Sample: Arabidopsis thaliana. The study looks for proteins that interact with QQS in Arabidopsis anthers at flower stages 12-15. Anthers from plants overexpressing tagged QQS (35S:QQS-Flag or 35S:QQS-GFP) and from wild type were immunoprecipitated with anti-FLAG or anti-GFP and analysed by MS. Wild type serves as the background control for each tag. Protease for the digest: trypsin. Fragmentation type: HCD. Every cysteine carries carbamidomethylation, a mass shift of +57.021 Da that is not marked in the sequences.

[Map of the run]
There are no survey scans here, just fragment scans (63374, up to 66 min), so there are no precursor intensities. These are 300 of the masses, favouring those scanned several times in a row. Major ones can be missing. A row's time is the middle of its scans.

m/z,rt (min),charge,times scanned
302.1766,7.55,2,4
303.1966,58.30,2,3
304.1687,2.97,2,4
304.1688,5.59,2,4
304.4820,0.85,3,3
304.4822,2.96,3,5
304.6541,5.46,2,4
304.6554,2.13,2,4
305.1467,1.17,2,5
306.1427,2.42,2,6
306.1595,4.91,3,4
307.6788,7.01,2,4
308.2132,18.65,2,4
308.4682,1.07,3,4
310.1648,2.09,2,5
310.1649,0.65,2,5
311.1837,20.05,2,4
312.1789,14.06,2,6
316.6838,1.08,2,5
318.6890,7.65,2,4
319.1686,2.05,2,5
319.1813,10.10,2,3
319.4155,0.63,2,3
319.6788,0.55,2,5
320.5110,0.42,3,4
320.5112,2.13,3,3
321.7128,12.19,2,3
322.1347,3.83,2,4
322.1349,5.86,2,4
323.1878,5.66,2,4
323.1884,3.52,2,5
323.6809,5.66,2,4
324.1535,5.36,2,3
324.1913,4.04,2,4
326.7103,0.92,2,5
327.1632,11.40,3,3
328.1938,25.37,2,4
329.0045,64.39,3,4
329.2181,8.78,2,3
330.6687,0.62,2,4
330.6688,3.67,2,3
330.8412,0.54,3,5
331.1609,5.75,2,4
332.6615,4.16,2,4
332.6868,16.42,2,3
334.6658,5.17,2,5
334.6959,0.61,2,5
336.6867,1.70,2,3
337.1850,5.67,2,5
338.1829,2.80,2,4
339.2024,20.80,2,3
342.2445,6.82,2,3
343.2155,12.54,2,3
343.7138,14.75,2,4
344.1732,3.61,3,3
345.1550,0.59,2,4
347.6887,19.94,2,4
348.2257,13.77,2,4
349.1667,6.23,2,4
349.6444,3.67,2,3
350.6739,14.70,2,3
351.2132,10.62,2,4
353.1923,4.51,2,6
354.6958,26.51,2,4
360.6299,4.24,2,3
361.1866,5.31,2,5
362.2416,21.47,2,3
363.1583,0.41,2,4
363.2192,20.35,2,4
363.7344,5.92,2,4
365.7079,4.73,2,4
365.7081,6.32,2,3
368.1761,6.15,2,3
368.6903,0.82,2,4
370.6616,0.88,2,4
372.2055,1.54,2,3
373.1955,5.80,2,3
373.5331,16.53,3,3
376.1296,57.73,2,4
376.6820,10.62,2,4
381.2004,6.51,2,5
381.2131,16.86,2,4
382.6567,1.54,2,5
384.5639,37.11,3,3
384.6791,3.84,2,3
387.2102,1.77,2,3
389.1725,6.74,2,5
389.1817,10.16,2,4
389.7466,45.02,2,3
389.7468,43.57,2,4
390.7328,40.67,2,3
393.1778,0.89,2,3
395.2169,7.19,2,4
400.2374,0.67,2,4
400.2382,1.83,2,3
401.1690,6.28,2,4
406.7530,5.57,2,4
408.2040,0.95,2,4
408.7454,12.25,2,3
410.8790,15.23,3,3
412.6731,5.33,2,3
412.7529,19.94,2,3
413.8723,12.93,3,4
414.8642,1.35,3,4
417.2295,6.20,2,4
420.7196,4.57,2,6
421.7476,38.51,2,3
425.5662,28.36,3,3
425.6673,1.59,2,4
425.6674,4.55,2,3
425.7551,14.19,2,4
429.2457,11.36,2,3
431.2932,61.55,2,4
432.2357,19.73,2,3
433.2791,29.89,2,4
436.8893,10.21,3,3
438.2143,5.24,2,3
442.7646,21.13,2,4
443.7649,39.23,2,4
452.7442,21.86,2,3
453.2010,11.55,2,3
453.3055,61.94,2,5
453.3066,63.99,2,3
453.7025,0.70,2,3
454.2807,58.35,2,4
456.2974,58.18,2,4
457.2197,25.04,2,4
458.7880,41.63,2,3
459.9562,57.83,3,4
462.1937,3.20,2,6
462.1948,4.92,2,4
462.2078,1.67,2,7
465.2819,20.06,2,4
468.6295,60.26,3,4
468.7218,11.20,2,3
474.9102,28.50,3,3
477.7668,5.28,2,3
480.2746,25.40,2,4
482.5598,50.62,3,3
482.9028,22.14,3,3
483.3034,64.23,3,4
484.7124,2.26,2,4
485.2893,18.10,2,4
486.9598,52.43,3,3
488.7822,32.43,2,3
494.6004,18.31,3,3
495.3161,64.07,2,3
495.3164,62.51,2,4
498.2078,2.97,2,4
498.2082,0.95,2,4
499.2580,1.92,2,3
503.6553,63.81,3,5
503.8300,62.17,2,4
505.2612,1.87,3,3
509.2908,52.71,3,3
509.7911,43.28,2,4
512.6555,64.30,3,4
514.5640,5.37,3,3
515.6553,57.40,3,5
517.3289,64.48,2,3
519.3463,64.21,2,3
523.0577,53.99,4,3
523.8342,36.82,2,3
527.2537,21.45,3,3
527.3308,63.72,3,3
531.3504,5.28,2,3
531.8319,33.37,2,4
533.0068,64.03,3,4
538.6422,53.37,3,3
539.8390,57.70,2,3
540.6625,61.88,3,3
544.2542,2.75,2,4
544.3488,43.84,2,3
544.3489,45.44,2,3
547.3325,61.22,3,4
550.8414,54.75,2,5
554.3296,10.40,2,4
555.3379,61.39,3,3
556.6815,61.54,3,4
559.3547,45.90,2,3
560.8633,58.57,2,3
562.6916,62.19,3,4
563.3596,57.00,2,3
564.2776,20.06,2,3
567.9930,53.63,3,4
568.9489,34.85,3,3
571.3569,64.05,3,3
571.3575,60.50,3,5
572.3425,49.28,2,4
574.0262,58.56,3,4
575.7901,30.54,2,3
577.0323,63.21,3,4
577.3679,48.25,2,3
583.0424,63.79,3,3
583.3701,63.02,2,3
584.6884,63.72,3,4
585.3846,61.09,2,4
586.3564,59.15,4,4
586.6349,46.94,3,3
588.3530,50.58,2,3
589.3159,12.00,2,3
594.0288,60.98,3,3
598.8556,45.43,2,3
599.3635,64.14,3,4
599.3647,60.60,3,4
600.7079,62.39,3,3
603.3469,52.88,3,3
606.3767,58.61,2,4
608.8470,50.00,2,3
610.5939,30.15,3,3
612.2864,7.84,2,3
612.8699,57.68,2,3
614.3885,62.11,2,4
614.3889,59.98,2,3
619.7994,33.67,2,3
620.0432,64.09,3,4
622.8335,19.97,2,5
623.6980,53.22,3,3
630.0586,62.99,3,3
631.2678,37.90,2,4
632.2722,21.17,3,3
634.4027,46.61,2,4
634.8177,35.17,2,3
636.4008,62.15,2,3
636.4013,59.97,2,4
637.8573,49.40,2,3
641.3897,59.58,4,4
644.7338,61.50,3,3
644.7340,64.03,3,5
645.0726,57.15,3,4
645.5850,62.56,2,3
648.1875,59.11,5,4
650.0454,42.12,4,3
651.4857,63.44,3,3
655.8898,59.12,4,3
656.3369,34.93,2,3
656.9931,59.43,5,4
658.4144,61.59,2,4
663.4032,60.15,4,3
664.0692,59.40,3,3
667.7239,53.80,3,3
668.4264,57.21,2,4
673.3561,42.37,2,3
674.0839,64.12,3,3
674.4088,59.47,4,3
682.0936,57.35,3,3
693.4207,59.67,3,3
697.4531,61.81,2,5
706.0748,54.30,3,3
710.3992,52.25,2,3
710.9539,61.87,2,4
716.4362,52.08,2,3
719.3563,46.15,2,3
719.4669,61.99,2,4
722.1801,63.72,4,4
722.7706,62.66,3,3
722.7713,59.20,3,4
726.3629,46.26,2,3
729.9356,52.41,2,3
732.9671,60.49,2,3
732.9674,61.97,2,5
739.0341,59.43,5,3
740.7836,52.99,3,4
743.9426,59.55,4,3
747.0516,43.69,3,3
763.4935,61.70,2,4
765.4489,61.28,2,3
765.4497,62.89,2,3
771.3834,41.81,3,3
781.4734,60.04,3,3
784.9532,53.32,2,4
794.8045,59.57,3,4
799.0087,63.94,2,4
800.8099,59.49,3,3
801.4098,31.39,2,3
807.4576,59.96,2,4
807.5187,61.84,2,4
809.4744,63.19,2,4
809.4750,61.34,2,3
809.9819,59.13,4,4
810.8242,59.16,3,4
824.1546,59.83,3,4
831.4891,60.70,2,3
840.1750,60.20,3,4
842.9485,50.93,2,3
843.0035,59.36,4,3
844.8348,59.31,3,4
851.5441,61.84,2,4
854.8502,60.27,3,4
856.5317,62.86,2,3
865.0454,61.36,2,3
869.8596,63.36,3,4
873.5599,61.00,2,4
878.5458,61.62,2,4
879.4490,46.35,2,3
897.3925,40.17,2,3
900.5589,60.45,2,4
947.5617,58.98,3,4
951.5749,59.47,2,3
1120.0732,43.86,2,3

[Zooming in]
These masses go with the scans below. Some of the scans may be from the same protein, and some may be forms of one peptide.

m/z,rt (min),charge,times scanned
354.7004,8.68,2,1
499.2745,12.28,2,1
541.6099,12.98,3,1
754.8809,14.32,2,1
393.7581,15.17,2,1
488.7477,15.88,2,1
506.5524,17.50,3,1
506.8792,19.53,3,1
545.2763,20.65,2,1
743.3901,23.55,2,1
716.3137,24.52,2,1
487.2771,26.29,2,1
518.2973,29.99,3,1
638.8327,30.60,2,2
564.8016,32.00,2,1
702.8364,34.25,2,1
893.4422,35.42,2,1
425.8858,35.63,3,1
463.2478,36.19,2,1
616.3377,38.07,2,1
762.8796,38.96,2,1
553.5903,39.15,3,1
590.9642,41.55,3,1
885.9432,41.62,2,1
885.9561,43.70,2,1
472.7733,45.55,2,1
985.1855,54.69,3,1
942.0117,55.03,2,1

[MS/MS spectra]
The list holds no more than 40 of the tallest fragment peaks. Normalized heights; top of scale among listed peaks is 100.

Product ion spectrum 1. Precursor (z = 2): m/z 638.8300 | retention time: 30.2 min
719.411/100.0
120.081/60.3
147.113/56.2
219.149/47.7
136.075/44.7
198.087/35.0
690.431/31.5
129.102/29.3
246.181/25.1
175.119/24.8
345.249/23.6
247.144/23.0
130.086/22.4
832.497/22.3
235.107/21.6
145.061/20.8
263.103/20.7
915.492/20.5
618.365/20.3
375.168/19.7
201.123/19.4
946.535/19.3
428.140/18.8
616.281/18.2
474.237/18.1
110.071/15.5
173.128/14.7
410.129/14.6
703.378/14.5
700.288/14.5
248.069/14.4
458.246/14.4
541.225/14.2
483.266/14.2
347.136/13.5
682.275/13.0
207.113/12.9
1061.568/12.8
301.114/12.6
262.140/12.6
Suggested sequence: GSADNITCIVVK [very high]
Labelled peaks: 129.102 is y1-H2O, 130.086 is y1-NH3, 145.061 is b2, 147.113 is y1, 198.087 is b3-H2O, 246.181 is y2, 301.114 is internal-ADN, 345.249 is y3, 375.168 is internal-ITC, 428.140 is b5-NH3, 474.237 is internal-TCIV, 541.225 is b6-NH3, 618.365 is y5, 719.411 is y6, 832.497 is y7, 946.535 is y8, 1061.568 is y9

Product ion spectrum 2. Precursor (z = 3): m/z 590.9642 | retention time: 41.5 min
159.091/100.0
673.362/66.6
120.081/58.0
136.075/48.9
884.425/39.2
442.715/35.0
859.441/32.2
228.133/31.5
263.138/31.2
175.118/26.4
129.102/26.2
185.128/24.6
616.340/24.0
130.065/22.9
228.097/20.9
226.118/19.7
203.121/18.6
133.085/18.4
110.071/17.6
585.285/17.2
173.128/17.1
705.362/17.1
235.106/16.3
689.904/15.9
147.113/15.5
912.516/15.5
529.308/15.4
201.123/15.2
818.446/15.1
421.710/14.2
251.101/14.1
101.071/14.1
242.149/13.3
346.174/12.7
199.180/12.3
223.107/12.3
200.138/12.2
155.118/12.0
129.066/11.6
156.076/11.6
Suggested sequence: ANNADEVVVWGSGSPLR [high]
Labelled peaks: 159.091 is immonium W, 175.118 is y1, 228.133 is y4-NH3 2+, 421.710 is y8-NH3 2+, 529.308 is y5, 585.285 is precursor-NH3 3+, 616.340 is y6, 673.362 is y7, 859.441 is y8

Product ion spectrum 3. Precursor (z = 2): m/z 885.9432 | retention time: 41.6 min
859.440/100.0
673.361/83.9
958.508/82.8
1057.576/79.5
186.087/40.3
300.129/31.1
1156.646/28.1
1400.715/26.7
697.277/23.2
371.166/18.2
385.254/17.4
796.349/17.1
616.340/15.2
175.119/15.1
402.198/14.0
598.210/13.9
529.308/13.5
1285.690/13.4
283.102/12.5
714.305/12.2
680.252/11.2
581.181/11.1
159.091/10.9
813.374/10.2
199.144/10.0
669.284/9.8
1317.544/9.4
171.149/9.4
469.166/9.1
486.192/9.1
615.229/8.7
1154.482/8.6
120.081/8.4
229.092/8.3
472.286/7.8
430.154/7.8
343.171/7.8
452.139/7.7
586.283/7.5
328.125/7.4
The same neutral mass as scan 2, in a different charge state and at about the same time. Recurring here: that scan's y1, y5, y6, y7 and y8.
Suggested sequence: ANNADEVVVWGSGSPLR [very high]
Labelled peaks: 159.091 is immonium W, 171.149 is internal-VV-CO, 175.119 is y1, 186.087 is b2, 199.144 is internal-VV, 229.092 is internal-NN, 283.102 is b3-NH3, 300.129 is b3, 343.171 is a4, 371.166 is b4, 385.254 is y3, 430.154 is internal-NADE, 469.166 is b5-NH3, 472.286 is y4, 486.192 is b5, 529.308 is y5, 598.210 is b6-NH3, 616.340 is y6, 673.361 is y7, 697.277 is b7-NH3, 714.305 is b7, 796.349 is b8-NH3, 813.374 is b8, 859.440 is y8, 958.508 is y9, 1057.576 is y10, 1156.646 is y11, 1285.690 is y12, 1400.715 is y13

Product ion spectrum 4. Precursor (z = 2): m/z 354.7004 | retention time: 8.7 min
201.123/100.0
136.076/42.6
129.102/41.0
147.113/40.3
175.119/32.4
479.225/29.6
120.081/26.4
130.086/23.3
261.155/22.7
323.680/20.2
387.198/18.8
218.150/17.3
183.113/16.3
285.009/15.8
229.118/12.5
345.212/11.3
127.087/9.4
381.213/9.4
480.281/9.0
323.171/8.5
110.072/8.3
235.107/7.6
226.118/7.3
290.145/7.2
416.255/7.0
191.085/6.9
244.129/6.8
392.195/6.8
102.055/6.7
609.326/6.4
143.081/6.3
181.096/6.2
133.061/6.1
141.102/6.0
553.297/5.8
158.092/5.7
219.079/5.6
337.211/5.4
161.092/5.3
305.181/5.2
Suggested sequence: no peptide assigned

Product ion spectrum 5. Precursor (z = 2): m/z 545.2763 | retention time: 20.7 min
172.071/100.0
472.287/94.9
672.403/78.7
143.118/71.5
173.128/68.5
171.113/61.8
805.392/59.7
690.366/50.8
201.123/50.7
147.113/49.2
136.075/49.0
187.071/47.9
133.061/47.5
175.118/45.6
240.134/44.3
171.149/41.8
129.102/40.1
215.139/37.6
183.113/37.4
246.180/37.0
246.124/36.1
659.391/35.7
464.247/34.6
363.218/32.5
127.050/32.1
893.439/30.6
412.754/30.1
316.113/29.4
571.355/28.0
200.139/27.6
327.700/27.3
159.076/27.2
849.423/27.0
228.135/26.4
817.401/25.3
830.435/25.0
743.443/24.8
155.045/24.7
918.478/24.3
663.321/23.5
Suggested sequence: GNLDDSLEVK [very high]
Labelled peaks: 129.102 is y1-H2O, 147.113 is y1, 155.045 is b2-NH3, 172.071 is b2, 246.180 is y2, 690.366 is y6, 805.392 is y7, 918.478 is y8

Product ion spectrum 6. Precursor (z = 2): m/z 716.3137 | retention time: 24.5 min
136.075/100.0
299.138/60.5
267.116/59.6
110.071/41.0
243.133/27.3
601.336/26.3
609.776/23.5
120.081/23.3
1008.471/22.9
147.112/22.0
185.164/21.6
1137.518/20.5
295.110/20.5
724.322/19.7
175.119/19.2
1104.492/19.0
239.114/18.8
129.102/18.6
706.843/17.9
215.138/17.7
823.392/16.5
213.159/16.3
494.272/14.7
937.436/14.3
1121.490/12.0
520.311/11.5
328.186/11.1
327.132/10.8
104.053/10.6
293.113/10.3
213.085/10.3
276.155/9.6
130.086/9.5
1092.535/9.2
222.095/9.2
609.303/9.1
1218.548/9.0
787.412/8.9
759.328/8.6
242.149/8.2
Suggested sequence: MYEANVDDVGYR [very high]
Labelled peaks: 104.053 is immonium M, 136.075 is immonium Y, 175.119 is y1, 267.116 is a2, 295.110 is b2, 494.272 is y4, 609.303 is y5, 724.322 is y6, 823.392 is y7, 937.436 is y8, 1008.471 is y9, 1137.518 is y10

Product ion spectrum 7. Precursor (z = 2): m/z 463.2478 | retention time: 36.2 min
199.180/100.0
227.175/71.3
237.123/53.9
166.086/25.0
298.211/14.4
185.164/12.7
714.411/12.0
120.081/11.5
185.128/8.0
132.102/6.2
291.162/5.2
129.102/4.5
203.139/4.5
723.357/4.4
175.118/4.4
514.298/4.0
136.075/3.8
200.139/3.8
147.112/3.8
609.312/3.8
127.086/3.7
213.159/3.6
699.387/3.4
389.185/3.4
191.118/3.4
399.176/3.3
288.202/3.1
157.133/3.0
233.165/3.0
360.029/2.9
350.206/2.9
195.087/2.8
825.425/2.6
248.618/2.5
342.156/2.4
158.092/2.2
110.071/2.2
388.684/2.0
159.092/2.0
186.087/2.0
Suggested sequence: GHFGPINAL [high]
Labelled peaks: 110.071 is immonium H, 120.081 is immonium F, 132.102 is y1, 185.128 is y2-H2O, 195.087 is b2, 203.139 is y2, 248.618 is b5 2+, 342.156 is b3, 389.185 is b8-NH3 2+, 399.176 is b4, 609.312 is b6, 723.357 is b7

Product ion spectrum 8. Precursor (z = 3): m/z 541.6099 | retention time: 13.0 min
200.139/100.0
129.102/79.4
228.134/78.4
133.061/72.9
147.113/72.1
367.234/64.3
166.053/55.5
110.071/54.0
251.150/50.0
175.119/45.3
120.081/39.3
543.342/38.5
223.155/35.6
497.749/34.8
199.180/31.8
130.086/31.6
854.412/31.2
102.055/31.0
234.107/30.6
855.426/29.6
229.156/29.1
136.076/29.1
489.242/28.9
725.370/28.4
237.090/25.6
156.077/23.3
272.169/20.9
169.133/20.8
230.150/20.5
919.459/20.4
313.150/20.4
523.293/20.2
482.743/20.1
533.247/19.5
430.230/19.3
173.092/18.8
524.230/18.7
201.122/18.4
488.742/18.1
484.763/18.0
Suggested sequence: HITLENNENKPVTN [moderate]
Labelled peaks: 102.055 is immonium E, 110.071 is immonium H, 133.061 is y1, 223.155 is a2, 234.107 is y2, 251.150 is b2, 430.230 is y4, 533.247 is b9 2+

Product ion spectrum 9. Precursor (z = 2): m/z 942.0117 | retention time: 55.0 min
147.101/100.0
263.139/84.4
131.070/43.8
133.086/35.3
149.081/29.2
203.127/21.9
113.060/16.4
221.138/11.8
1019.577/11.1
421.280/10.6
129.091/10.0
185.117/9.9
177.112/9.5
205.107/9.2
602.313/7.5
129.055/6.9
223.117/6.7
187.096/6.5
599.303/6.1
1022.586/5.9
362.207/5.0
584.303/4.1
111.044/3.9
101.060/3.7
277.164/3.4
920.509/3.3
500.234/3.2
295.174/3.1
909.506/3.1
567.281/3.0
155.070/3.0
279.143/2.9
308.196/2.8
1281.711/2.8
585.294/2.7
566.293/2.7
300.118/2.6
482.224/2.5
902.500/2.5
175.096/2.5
Suggested sequence: ATTTNLPPLLPDSSIVPF [high]
Labelled peaks: 263.139 is y2, 300.118 is internal-PDS, 308.196 is internal-LPP, 362.207 is y3, 421.280 is internal-LPPL, 500.234 is internal-PDSSI, 584.303 is b6-H2O, 599.303 is internal-PDSSIV, 602.313 is b6, 909.506 is b9, 1022.586 is b10, 1281.711 is y12

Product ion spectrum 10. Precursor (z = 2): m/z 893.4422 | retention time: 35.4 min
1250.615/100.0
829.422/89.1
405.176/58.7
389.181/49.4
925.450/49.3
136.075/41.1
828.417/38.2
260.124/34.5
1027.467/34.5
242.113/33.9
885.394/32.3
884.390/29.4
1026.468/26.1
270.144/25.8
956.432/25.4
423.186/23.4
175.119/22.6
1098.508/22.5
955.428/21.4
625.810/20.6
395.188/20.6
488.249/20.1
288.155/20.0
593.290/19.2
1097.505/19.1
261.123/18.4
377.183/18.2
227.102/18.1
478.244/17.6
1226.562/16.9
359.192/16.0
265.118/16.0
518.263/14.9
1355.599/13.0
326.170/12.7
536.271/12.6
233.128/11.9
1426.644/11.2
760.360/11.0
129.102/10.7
Suggested sequence: SATYLPEVPAHEGWTK [high]
Labelled peaks: 129.102 is y1-H2O, 136.075 is immonium Y, 242.113 is b3-H2O, 260.124 is b3, 326.170 is internal-PEV, 405.176 is b4-H2O, 423.186 is b4, 518.263 is b5-H2O, 536.271 is b5, 625.810 is y11 2+, 925.450 is y8, 1250.615 is y11

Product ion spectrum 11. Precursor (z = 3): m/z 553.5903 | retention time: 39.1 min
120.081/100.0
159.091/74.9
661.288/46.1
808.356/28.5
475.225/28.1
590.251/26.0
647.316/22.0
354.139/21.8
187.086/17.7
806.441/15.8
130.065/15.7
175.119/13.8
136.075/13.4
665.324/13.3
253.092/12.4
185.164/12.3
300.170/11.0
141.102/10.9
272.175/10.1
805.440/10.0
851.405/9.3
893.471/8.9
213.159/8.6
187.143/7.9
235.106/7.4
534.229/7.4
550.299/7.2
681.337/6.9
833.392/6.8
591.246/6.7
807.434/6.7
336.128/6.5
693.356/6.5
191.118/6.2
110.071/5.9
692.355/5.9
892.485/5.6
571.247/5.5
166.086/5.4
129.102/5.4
Suggested sequence: DHTPTLWFADNGER [very high]
Labelled peaks: 110.071 is immonium H, 120.081 is immonium F, 159.091 is immonium W, 175.119 is y1, 253.092 is b2, 272.175 is internal-LW-CO, 300.170 is internal-LW, 336.128 is b3-H2O, 354.139 is b3, 475.225 is y4, 534.229 is b5-H2O, 590.251 is y5, 647.316 is b6-H2O, 661.288 is y6, 665.324 is b6, 808.356 is y7, 833.392 is b7-H2O, 851.405 is b7

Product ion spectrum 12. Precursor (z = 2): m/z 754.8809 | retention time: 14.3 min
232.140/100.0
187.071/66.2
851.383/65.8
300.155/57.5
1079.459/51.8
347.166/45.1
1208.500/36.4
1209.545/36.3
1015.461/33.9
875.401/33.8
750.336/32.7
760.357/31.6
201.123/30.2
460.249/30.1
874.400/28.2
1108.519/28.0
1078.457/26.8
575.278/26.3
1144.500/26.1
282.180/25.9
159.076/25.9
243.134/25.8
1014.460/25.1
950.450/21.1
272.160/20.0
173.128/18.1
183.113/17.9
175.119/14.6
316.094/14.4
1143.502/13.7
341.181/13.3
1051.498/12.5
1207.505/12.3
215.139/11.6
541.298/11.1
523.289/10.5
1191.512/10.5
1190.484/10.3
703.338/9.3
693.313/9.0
Suggested sequence: VTVTGTVTGGTEGSSR [very high]
Labelled peaks: 173.128 is a2, 175.119 is y1, 183.113 is b2-H2O, 201.123 is b2, 282.180 is b3-H2O, 541.298 is b6-H2O, 693.313 is y7, 750.336 is y8, 851.383 is y9, 950.450 is y10, 1051.498 is y11, 1108.519 is y12
Likely co-fragmented peptide: DAIEGM[Oxidation]NGQDLDGR, 2+, precursor 753.83. Ions: 187.071 is b2, 232.140 is y2, 300.155 is b3, 347.166 is y3, 460.249 is y4, 575.278 is y5, 703.338 is y6, 760.357 is y7, 874.400 is y8, 1078.457 is y10, 1207.505 is y11

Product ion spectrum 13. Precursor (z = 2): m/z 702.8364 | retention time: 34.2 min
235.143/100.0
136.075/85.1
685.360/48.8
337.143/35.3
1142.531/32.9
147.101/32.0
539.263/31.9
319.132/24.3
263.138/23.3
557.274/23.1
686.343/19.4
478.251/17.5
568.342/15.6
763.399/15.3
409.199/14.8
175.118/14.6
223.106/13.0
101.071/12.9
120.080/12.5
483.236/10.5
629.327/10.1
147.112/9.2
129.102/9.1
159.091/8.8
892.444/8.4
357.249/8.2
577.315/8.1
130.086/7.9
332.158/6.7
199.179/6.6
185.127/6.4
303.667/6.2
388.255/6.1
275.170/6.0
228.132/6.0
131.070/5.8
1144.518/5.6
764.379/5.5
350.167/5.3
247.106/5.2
Suggested sequence: YVSYEWVTTEK [very high]
Labelled peaks: 129.102 is y1-H2O, 130.086 is y1-NH3, 136.075 is immonium Y, 147.112 is y1, 159.091 is immonium W, 235.143 is a2, 263.138 is b2, 332.158 is b3-H2O, 350.167 is b3, 478.251 is y4, 577.315 is y5, 763.399 is y6, 892.444 is y7, 1142.531 is y9

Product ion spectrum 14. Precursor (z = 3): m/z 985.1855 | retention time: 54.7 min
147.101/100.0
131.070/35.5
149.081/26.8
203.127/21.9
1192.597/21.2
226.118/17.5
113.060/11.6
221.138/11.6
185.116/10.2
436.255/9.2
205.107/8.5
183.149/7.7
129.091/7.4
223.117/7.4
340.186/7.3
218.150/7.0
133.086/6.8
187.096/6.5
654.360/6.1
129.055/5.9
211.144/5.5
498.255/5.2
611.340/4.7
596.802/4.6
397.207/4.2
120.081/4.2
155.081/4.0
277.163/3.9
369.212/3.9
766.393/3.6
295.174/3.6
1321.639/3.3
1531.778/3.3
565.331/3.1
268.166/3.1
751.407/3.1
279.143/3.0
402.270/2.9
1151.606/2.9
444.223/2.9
Suggested sequence: FAPQPIPESALLTGPLEPTNEWYAIAK [high]
Labelled peaks: 120.081 is immonium F, 218.150 is y2, 402.270 is y4, 444.223 is b4, 565.331 is y5, 596.802 is y10 2+, 654.360 is b6, 751.407 is b7, 766.393 is y13 2+, 1151.606 is b11, 1192.597 is y10, 1321.639 is y11, 1531.778 is y13

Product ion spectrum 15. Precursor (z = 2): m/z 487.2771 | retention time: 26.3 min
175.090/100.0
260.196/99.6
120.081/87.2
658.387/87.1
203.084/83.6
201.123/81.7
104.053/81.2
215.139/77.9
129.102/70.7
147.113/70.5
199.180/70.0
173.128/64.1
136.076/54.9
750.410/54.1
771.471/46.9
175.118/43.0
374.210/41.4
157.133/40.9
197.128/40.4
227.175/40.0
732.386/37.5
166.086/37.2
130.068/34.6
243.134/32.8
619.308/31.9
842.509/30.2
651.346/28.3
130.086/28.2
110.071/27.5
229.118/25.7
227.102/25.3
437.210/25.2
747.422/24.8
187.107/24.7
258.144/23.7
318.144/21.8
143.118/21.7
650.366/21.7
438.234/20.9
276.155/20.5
Suggested sequence: MALGVNQLK [very high]
Labelled peaks: 104.053 is immonium M, 129.102 is y1-H2O, 130.086 is y1-NH3, 147.113 is y1, 175.090 is a2, 203.084 is b2, 260.196 is y2, 658.387 is y6, 771.471 is y7, 842.509 is y8

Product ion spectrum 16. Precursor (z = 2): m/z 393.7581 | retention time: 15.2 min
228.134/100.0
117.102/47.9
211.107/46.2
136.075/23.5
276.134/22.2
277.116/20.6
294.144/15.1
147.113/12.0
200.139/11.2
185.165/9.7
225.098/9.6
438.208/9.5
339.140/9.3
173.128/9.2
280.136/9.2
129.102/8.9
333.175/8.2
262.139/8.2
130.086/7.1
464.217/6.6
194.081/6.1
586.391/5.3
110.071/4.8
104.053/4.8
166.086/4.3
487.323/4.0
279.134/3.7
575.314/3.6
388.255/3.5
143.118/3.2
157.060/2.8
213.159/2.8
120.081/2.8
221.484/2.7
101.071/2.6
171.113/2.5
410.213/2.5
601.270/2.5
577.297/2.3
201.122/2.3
Suggested sequence: unassigned

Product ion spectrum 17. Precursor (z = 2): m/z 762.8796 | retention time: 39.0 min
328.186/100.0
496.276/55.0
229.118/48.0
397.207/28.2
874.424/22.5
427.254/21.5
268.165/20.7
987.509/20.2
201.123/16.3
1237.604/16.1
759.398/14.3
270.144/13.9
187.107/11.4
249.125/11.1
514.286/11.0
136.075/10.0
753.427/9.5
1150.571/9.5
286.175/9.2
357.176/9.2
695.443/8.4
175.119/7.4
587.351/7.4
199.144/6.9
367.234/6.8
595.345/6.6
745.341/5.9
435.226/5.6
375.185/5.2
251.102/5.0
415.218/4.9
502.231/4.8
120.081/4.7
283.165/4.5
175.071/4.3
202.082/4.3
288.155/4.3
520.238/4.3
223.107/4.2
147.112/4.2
Suggested sequence: SSISYIDGDEGILR [very high]
Labelled peaks: 136.075 is immonium Y, 175.071 is b2, 175.119 is y1, 270.144 is b3-H2O, 288.155 is b3, 357.176 is b4-H2O, 375.185 is b4, 520.238 is b5-H2O, 587.351 is y5, 759.398 is y7, 874.424 is y8, 987.509 is y9, 1150.571 is y10, 1237.604 is y11

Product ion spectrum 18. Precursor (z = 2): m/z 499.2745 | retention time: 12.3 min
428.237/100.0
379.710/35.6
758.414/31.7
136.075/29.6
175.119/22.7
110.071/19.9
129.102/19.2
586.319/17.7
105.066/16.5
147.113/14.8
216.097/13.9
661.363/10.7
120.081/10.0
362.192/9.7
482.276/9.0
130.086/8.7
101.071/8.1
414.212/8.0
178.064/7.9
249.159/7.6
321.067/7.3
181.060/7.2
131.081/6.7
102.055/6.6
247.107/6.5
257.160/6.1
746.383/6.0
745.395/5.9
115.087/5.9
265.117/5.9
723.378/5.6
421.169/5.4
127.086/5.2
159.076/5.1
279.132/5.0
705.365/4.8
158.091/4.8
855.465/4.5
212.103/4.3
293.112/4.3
Suggested sequence: AAPPSVSNVR [high]
Labelled peaks: 115.087 is a2, 158.091 is y1-NH3, 175.119 is y1, 257.160 is y2-NH3, 379.710 is y7 2+, 428.237 is y8 2+, 661.363 is y6, 758.414 is y7, 855.465 is y8

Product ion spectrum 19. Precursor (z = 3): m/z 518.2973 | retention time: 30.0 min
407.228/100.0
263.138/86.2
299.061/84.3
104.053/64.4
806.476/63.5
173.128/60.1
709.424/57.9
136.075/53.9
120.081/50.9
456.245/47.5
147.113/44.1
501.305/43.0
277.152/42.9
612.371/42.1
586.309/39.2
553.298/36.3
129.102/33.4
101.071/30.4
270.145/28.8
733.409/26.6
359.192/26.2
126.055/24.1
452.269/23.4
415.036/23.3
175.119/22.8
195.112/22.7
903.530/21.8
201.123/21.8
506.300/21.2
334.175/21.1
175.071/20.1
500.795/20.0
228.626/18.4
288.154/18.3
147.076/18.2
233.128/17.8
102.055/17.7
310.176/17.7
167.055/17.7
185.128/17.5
Suggested sequence: SSIAPPPPPPPPVTAK [very high]
Labelled peaks: 129.102 is y1-H2O, 147.076 is a2, 147.113 is y1, 175.071 is b2, 201.123 is y2-NH3, 270.145 is b3-H2O, 288.154 is b3, 359.192 is b4, 452.269 is y9 2+, 456.245 is b5, 500.795 is y10 2+, 553.298 is b6, 612.371 is y6, 709.424 is y7, 806.476 is y8, 903.530 is y9

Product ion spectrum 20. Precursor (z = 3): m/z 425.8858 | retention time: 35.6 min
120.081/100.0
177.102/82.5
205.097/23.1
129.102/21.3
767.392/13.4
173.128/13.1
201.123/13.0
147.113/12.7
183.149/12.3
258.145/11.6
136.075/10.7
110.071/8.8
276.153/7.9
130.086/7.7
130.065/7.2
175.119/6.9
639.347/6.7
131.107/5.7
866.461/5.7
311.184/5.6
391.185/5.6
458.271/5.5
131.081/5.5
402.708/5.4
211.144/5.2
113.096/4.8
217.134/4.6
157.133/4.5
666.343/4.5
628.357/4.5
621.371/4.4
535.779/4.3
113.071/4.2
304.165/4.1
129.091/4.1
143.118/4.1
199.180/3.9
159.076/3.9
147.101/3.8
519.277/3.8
Suggested sequence: GTVDVHEMLFK [moderate]
Labelled peaks: 110.071 is immonium H, 120.081 is immonium F, 129.102 is y1-H2O, 130.086 is y1-NH3, 131.081 is a2, 147.113 is y1, 159.076 is b2, 258.145 is b3, 402.708 is y6 2+

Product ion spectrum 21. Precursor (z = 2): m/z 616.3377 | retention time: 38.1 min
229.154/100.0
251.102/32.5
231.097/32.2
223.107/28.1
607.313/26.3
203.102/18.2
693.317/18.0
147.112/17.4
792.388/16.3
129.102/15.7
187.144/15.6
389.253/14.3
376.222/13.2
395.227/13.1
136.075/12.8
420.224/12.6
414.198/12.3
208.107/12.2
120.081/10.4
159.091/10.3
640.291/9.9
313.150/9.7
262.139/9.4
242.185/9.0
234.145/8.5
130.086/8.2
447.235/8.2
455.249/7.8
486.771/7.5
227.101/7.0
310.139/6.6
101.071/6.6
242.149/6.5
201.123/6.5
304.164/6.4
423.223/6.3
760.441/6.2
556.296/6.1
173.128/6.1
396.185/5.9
Suggested sequence: TEIQQLVWSK [very high]
Labelled peaks: 101.071 is immonium Q, 129.102 is y1-H2O, 130.086 is y1-NH3, 147.112 is y1, 159.091 is immonium W, 203.102 is a2, 231.097 is b2, 234.145 is y2, 420.224 is y3, 760.441 is y6

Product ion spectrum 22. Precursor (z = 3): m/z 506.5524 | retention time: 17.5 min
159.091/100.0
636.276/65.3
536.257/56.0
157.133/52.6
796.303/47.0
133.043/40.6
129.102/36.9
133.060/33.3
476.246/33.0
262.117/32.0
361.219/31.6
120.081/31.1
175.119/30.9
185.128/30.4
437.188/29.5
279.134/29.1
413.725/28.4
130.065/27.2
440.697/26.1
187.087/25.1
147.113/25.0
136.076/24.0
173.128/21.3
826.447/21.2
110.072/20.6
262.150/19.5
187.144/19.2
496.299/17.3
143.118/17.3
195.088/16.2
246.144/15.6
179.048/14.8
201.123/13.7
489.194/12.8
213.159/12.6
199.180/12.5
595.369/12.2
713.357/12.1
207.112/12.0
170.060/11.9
Suggested sequence: GHNGAVWCCDVSR [very high]
Labelled peaks: 110.072 is immonium H, 133.043 is immonium C(cam), 159.091 is immonium W, 175.119 is y1, 195.088 is b2, 262.150 is y2, 361.219 is y3, 437.188 is b5, 476.246 is y4, 536.257 is b6, 636.276 is y5, 796.303 is y6

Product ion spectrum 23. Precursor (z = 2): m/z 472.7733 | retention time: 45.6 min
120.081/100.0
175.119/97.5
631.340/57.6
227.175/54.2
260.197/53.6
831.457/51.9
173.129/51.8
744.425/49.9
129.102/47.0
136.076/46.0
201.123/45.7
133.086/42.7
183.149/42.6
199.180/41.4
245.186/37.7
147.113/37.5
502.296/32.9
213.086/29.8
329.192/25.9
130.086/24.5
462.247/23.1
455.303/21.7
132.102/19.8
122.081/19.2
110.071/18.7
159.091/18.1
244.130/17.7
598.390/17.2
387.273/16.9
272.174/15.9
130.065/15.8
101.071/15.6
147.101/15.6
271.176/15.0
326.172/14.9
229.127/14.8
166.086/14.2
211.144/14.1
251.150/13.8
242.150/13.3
Suggested sequence: LSIEDVLR [very high]
Labelled peaks: 173.129 is a2, 175.119 is y1, 201.123 is b2, 271.176 is y2-NH3, 387.273 is y3, 502.296 is y4, 631.340 is y5, 744.425 is y6, 831.457 is y7

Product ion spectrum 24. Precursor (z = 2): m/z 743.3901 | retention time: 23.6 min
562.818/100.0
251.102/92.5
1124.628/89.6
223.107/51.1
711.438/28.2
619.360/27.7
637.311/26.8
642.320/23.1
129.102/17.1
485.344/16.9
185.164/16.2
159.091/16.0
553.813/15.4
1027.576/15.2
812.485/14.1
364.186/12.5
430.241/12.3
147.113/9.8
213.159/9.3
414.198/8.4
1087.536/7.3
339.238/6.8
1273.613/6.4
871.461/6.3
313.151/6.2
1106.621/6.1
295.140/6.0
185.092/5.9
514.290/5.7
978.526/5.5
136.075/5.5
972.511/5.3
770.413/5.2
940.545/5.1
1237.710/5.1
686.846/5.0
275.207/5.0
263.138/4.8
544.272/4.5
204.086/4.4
Suggested sequence: LVWDTTKPDGTPR [very high]
Labelled peaks: 159.091 is immonium W, 185.164 is a2, 213.159 is b2, 313.151 is y6-NH3 2+, 430.241 is y4, 544.272 is y10 2+, 637.311 is y11 2+, 642.320 is y6, 686.846 is y12 2+, 770.413 is y7, 871.461 is y8, 972.511 is y9, 1087.536 is y10, 1273.613 is y11

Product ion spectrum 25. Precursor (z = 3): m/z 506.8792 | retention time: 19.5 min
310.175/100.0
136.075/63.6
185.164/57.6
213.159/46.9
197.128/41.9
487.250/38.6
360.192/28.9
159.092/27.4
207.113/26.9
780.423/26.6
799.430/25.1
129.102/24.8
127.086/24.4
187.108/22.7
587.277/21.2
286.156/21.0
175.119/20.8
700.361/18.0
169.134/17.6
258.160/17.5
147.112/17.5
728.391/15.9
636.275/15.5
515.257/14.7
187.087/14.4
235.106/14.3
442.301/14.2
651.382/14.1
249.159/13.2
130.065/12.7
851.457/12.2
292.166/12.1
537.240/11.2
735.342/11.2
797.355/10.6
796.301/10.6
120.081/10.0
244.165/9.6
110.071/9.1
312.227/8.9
Against scan 22, the neutral mass is about 0.98 Da heavier. Shared peaks include scan 22's y1, y5 and y6. Shifted by that mass: that scan's b6 to 537.240.
Suggested sequence: GHN[Deamidated]GAVWCCDVSR [moderate]
Labelled peaks: 110.071 is immonium H, 159.092 is immonium W, 175.119 is y1, 537.240 is b6, 636.275 is y5, 796.301 is y6

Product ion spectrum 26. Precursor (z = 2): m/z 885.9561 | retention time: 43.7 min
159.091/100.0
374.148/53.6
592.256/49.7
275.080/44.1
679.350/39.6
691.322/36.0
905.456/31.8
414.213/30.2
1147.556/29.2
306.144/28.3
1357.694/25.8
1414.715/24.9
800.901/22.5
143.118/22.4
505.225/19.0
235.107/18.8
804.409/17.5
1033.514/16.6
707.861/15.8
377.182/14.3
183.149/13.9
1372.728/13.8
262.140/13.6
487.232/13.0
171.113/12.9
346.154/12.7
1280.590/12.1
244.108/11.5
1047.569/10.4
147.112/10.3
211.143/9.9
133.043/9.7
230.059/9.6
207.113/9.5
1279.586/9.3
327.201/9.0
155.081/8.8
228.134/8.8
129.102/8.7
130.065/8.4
Suggested sequence: AVWGPLNQTIVSGGEDK [very high]
Labelled peaks: 129.102 is y1-H2O, 143.118 is a2, 147.112 is y1, 155.081 is internal-GP, 159.091 is immonium W, 171.113 is b2, 183.149 is internal-PL-CO, 211.143 is internal-PL, 228.134 is internal-LN, 244.108 is internal-WG, 262.140 is y2, 414.213 is b4, 505.225 is y5, 592.256 is y6, 679.350 is y13 2+, 691.322 is y7, 707.861 is y14 2+, 800.901 is y15 2+, 804.409 is y8, 905.456 is y9, 1033.514 is y10, 1147.556 is y11, 1357.694 is y13, 1414.715 is y14
Likely co-fragmented peptide: CNVLVNIEQQSPDIAQGVHGHLTK, 3+, precursor 886.46. Ions: 275.080 is b2, 374.148 is b3, 487.232 is b4, 1047.569 is y10, 1372.728 is y13

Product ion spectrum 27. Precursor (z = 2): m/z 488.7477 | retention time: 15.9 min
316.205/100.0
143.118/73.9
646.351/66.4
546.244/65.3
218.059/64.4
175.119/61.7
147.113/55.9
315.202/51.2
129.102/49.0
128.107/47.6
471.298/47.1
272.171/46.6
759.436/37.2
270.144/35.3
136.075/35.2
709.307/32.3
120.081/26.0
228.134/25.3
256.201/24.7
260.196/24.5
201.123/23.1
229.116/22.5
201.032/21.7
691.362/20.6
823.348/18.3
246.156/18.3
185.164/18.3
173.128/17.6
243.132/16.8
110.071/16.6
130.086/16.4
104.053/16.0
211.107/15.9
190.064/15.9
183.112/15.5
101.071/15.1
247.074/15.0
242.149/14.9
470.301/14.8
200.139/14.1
Suggested sequence: GCIGTLEAR [high]
Labelled peaks: 175.119 is y1, 190.064 is a2, 218.059 is b2, 246.156 is y2, 646.351 is y6, 759.436 is y7

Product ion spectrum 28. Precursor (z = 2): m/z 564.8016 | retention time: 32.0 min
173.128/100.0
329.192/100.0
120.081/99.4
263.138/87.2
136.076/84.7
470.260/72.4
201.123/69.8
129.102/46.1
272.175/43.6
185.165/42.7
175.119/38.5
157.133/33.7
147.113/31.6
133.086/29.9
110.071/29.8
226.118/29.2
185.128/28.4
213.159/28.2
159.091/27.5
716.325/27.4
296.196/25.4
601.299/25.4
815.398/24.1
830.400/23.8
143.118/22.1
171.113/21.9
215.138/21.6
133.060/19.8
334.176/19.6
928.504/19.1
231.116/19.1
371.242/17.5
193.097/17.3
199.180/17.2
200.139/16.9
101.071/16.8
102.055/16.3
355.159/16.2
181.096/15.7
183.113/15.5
Suggested sequence: ISLVDMPPEK [very high]
Labelled peaks: 102.055 is immonium E, 129.102 is y1-H2O, 147.113 is y1, 173.128 is a2, 183.113 is b2-H2O, 201.123 is b2, 296.196 is b3-H2O, 470.260 is y4, 601.299 is y5, 716.325 is y6, 815.398 is y7

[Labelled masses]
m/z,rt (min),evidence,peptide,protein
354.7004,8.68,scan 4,no label,-
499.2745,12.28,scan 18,AAPPSVSNVR,AIR9
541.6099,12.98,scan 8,HITLENNENKPVTN (uncertain),"ECT2 (or a close relative), if the peptide is right"
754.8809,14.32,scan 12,VTVTGTVTGGTEGSSR,AIR9
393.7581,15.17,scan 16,no label,-
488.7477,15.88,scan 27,GCIGTLEAR,At2g38710
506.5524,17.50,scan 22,GHNGAVWCCDVSR,TIF3I1
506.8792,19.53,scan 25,GHN[Deamidated]GAVWCCDVSR (uncertain),"TIF3I1, if the peptide is right"
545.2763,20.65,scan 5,GNLDDSLEVK,ECT2
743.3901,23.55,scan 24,LVWDTTKPDGTPR,GER2
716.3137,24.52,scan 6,MYEANVDDVGYR,AIR9
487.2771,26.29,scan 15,MALGVNQLK,PDK
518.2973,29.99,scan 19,SSIAPPPPPPPPVTAK,LTA2
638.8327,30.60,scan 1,GSADNITCIVVK,At5g53140
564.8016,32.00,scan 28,ISLVDMPPEK,At5g53140
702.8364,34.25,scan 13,YVSYEWVTTEK,SMT2
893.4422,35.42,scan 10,SATYLPEVPAHEGWTK,At2g38710
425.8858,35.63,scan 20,GTVDVHEMLFK (uncertain),"SMT2, if the peptide is right"
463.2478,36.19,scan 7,GHFGPINAL,TIF3I1
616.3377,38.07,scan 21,TEIQQLVWSK,AIR9
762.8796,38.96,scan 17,SSISYIDGDEGILR,CSY3 (or a close relative)
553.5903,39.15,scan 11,DHTPTLWFADNGER,TIF3I1
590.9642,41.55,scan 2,ANNADEVVVWGSGSPLR,GER2
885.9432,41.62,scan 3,ANNADEVVVWGSGSPLR,GER2
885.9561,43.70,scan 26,AVWGPLNQTIVSGGEDK,TIF3I1
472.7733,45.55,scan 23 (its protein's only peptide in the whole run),LSIEDVLR,EXO70E1 (rests on one peptide)
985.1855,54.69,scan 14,FAPQPIPESALLTGPLEPTNEWYAIAK,GER2
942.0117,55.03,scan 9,ATTTNLPPLLPDSSIVPF,LTA2

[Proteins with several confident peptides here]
- Scans 1 and 28: 2 peptides of Probable protein phosphatase 2C 76 (At5g53140, Q94AT1). These scans cover residues 73-82 and 335-346 of its 420 residues.
- Scans 2, 3, 14 and 24: 3 peptides of Putative GDP-L-fucose synthase 2 (GER2, Q9LMU0). These scans cover residues 130-156, 209-225 and 277-289 of its 328 residues.
- Scans 6, 12, 18 and 21: 4 peptides of 187-kDa microtubule-associated protein AIR9 (AIR9, F4IIU4). These scans cover residues 688-697, 803-818, 1401-1410 and 1537-1548 of its 1708 residues.
- Scans 7, 11, 22 and 26: 4 peptides of Eukaryotic translation initiation factor 3 subunit I (TIF3I1, Q38884). These scans cover residues 31-44, 50-62, 154-170 and 288-296 of its 328 residues. Scan 25 may belong here too.
- Scans 9 and 19: 2 peptides of Dihydrolipoyllysine-residue acetyltransferase component 4 of pyruvate dehydrogenase complex, chloroplastic (LTA2, Q9SQI8). These scans cover residues 231-264 of its 480 residues.
- Scans 10 and 27: 2 peptides of Uncharacterized protein At2g38710 (At2g38710, Q9ZVJ2). These scans cover residues 54-62 and 133-148 of its 214 residues.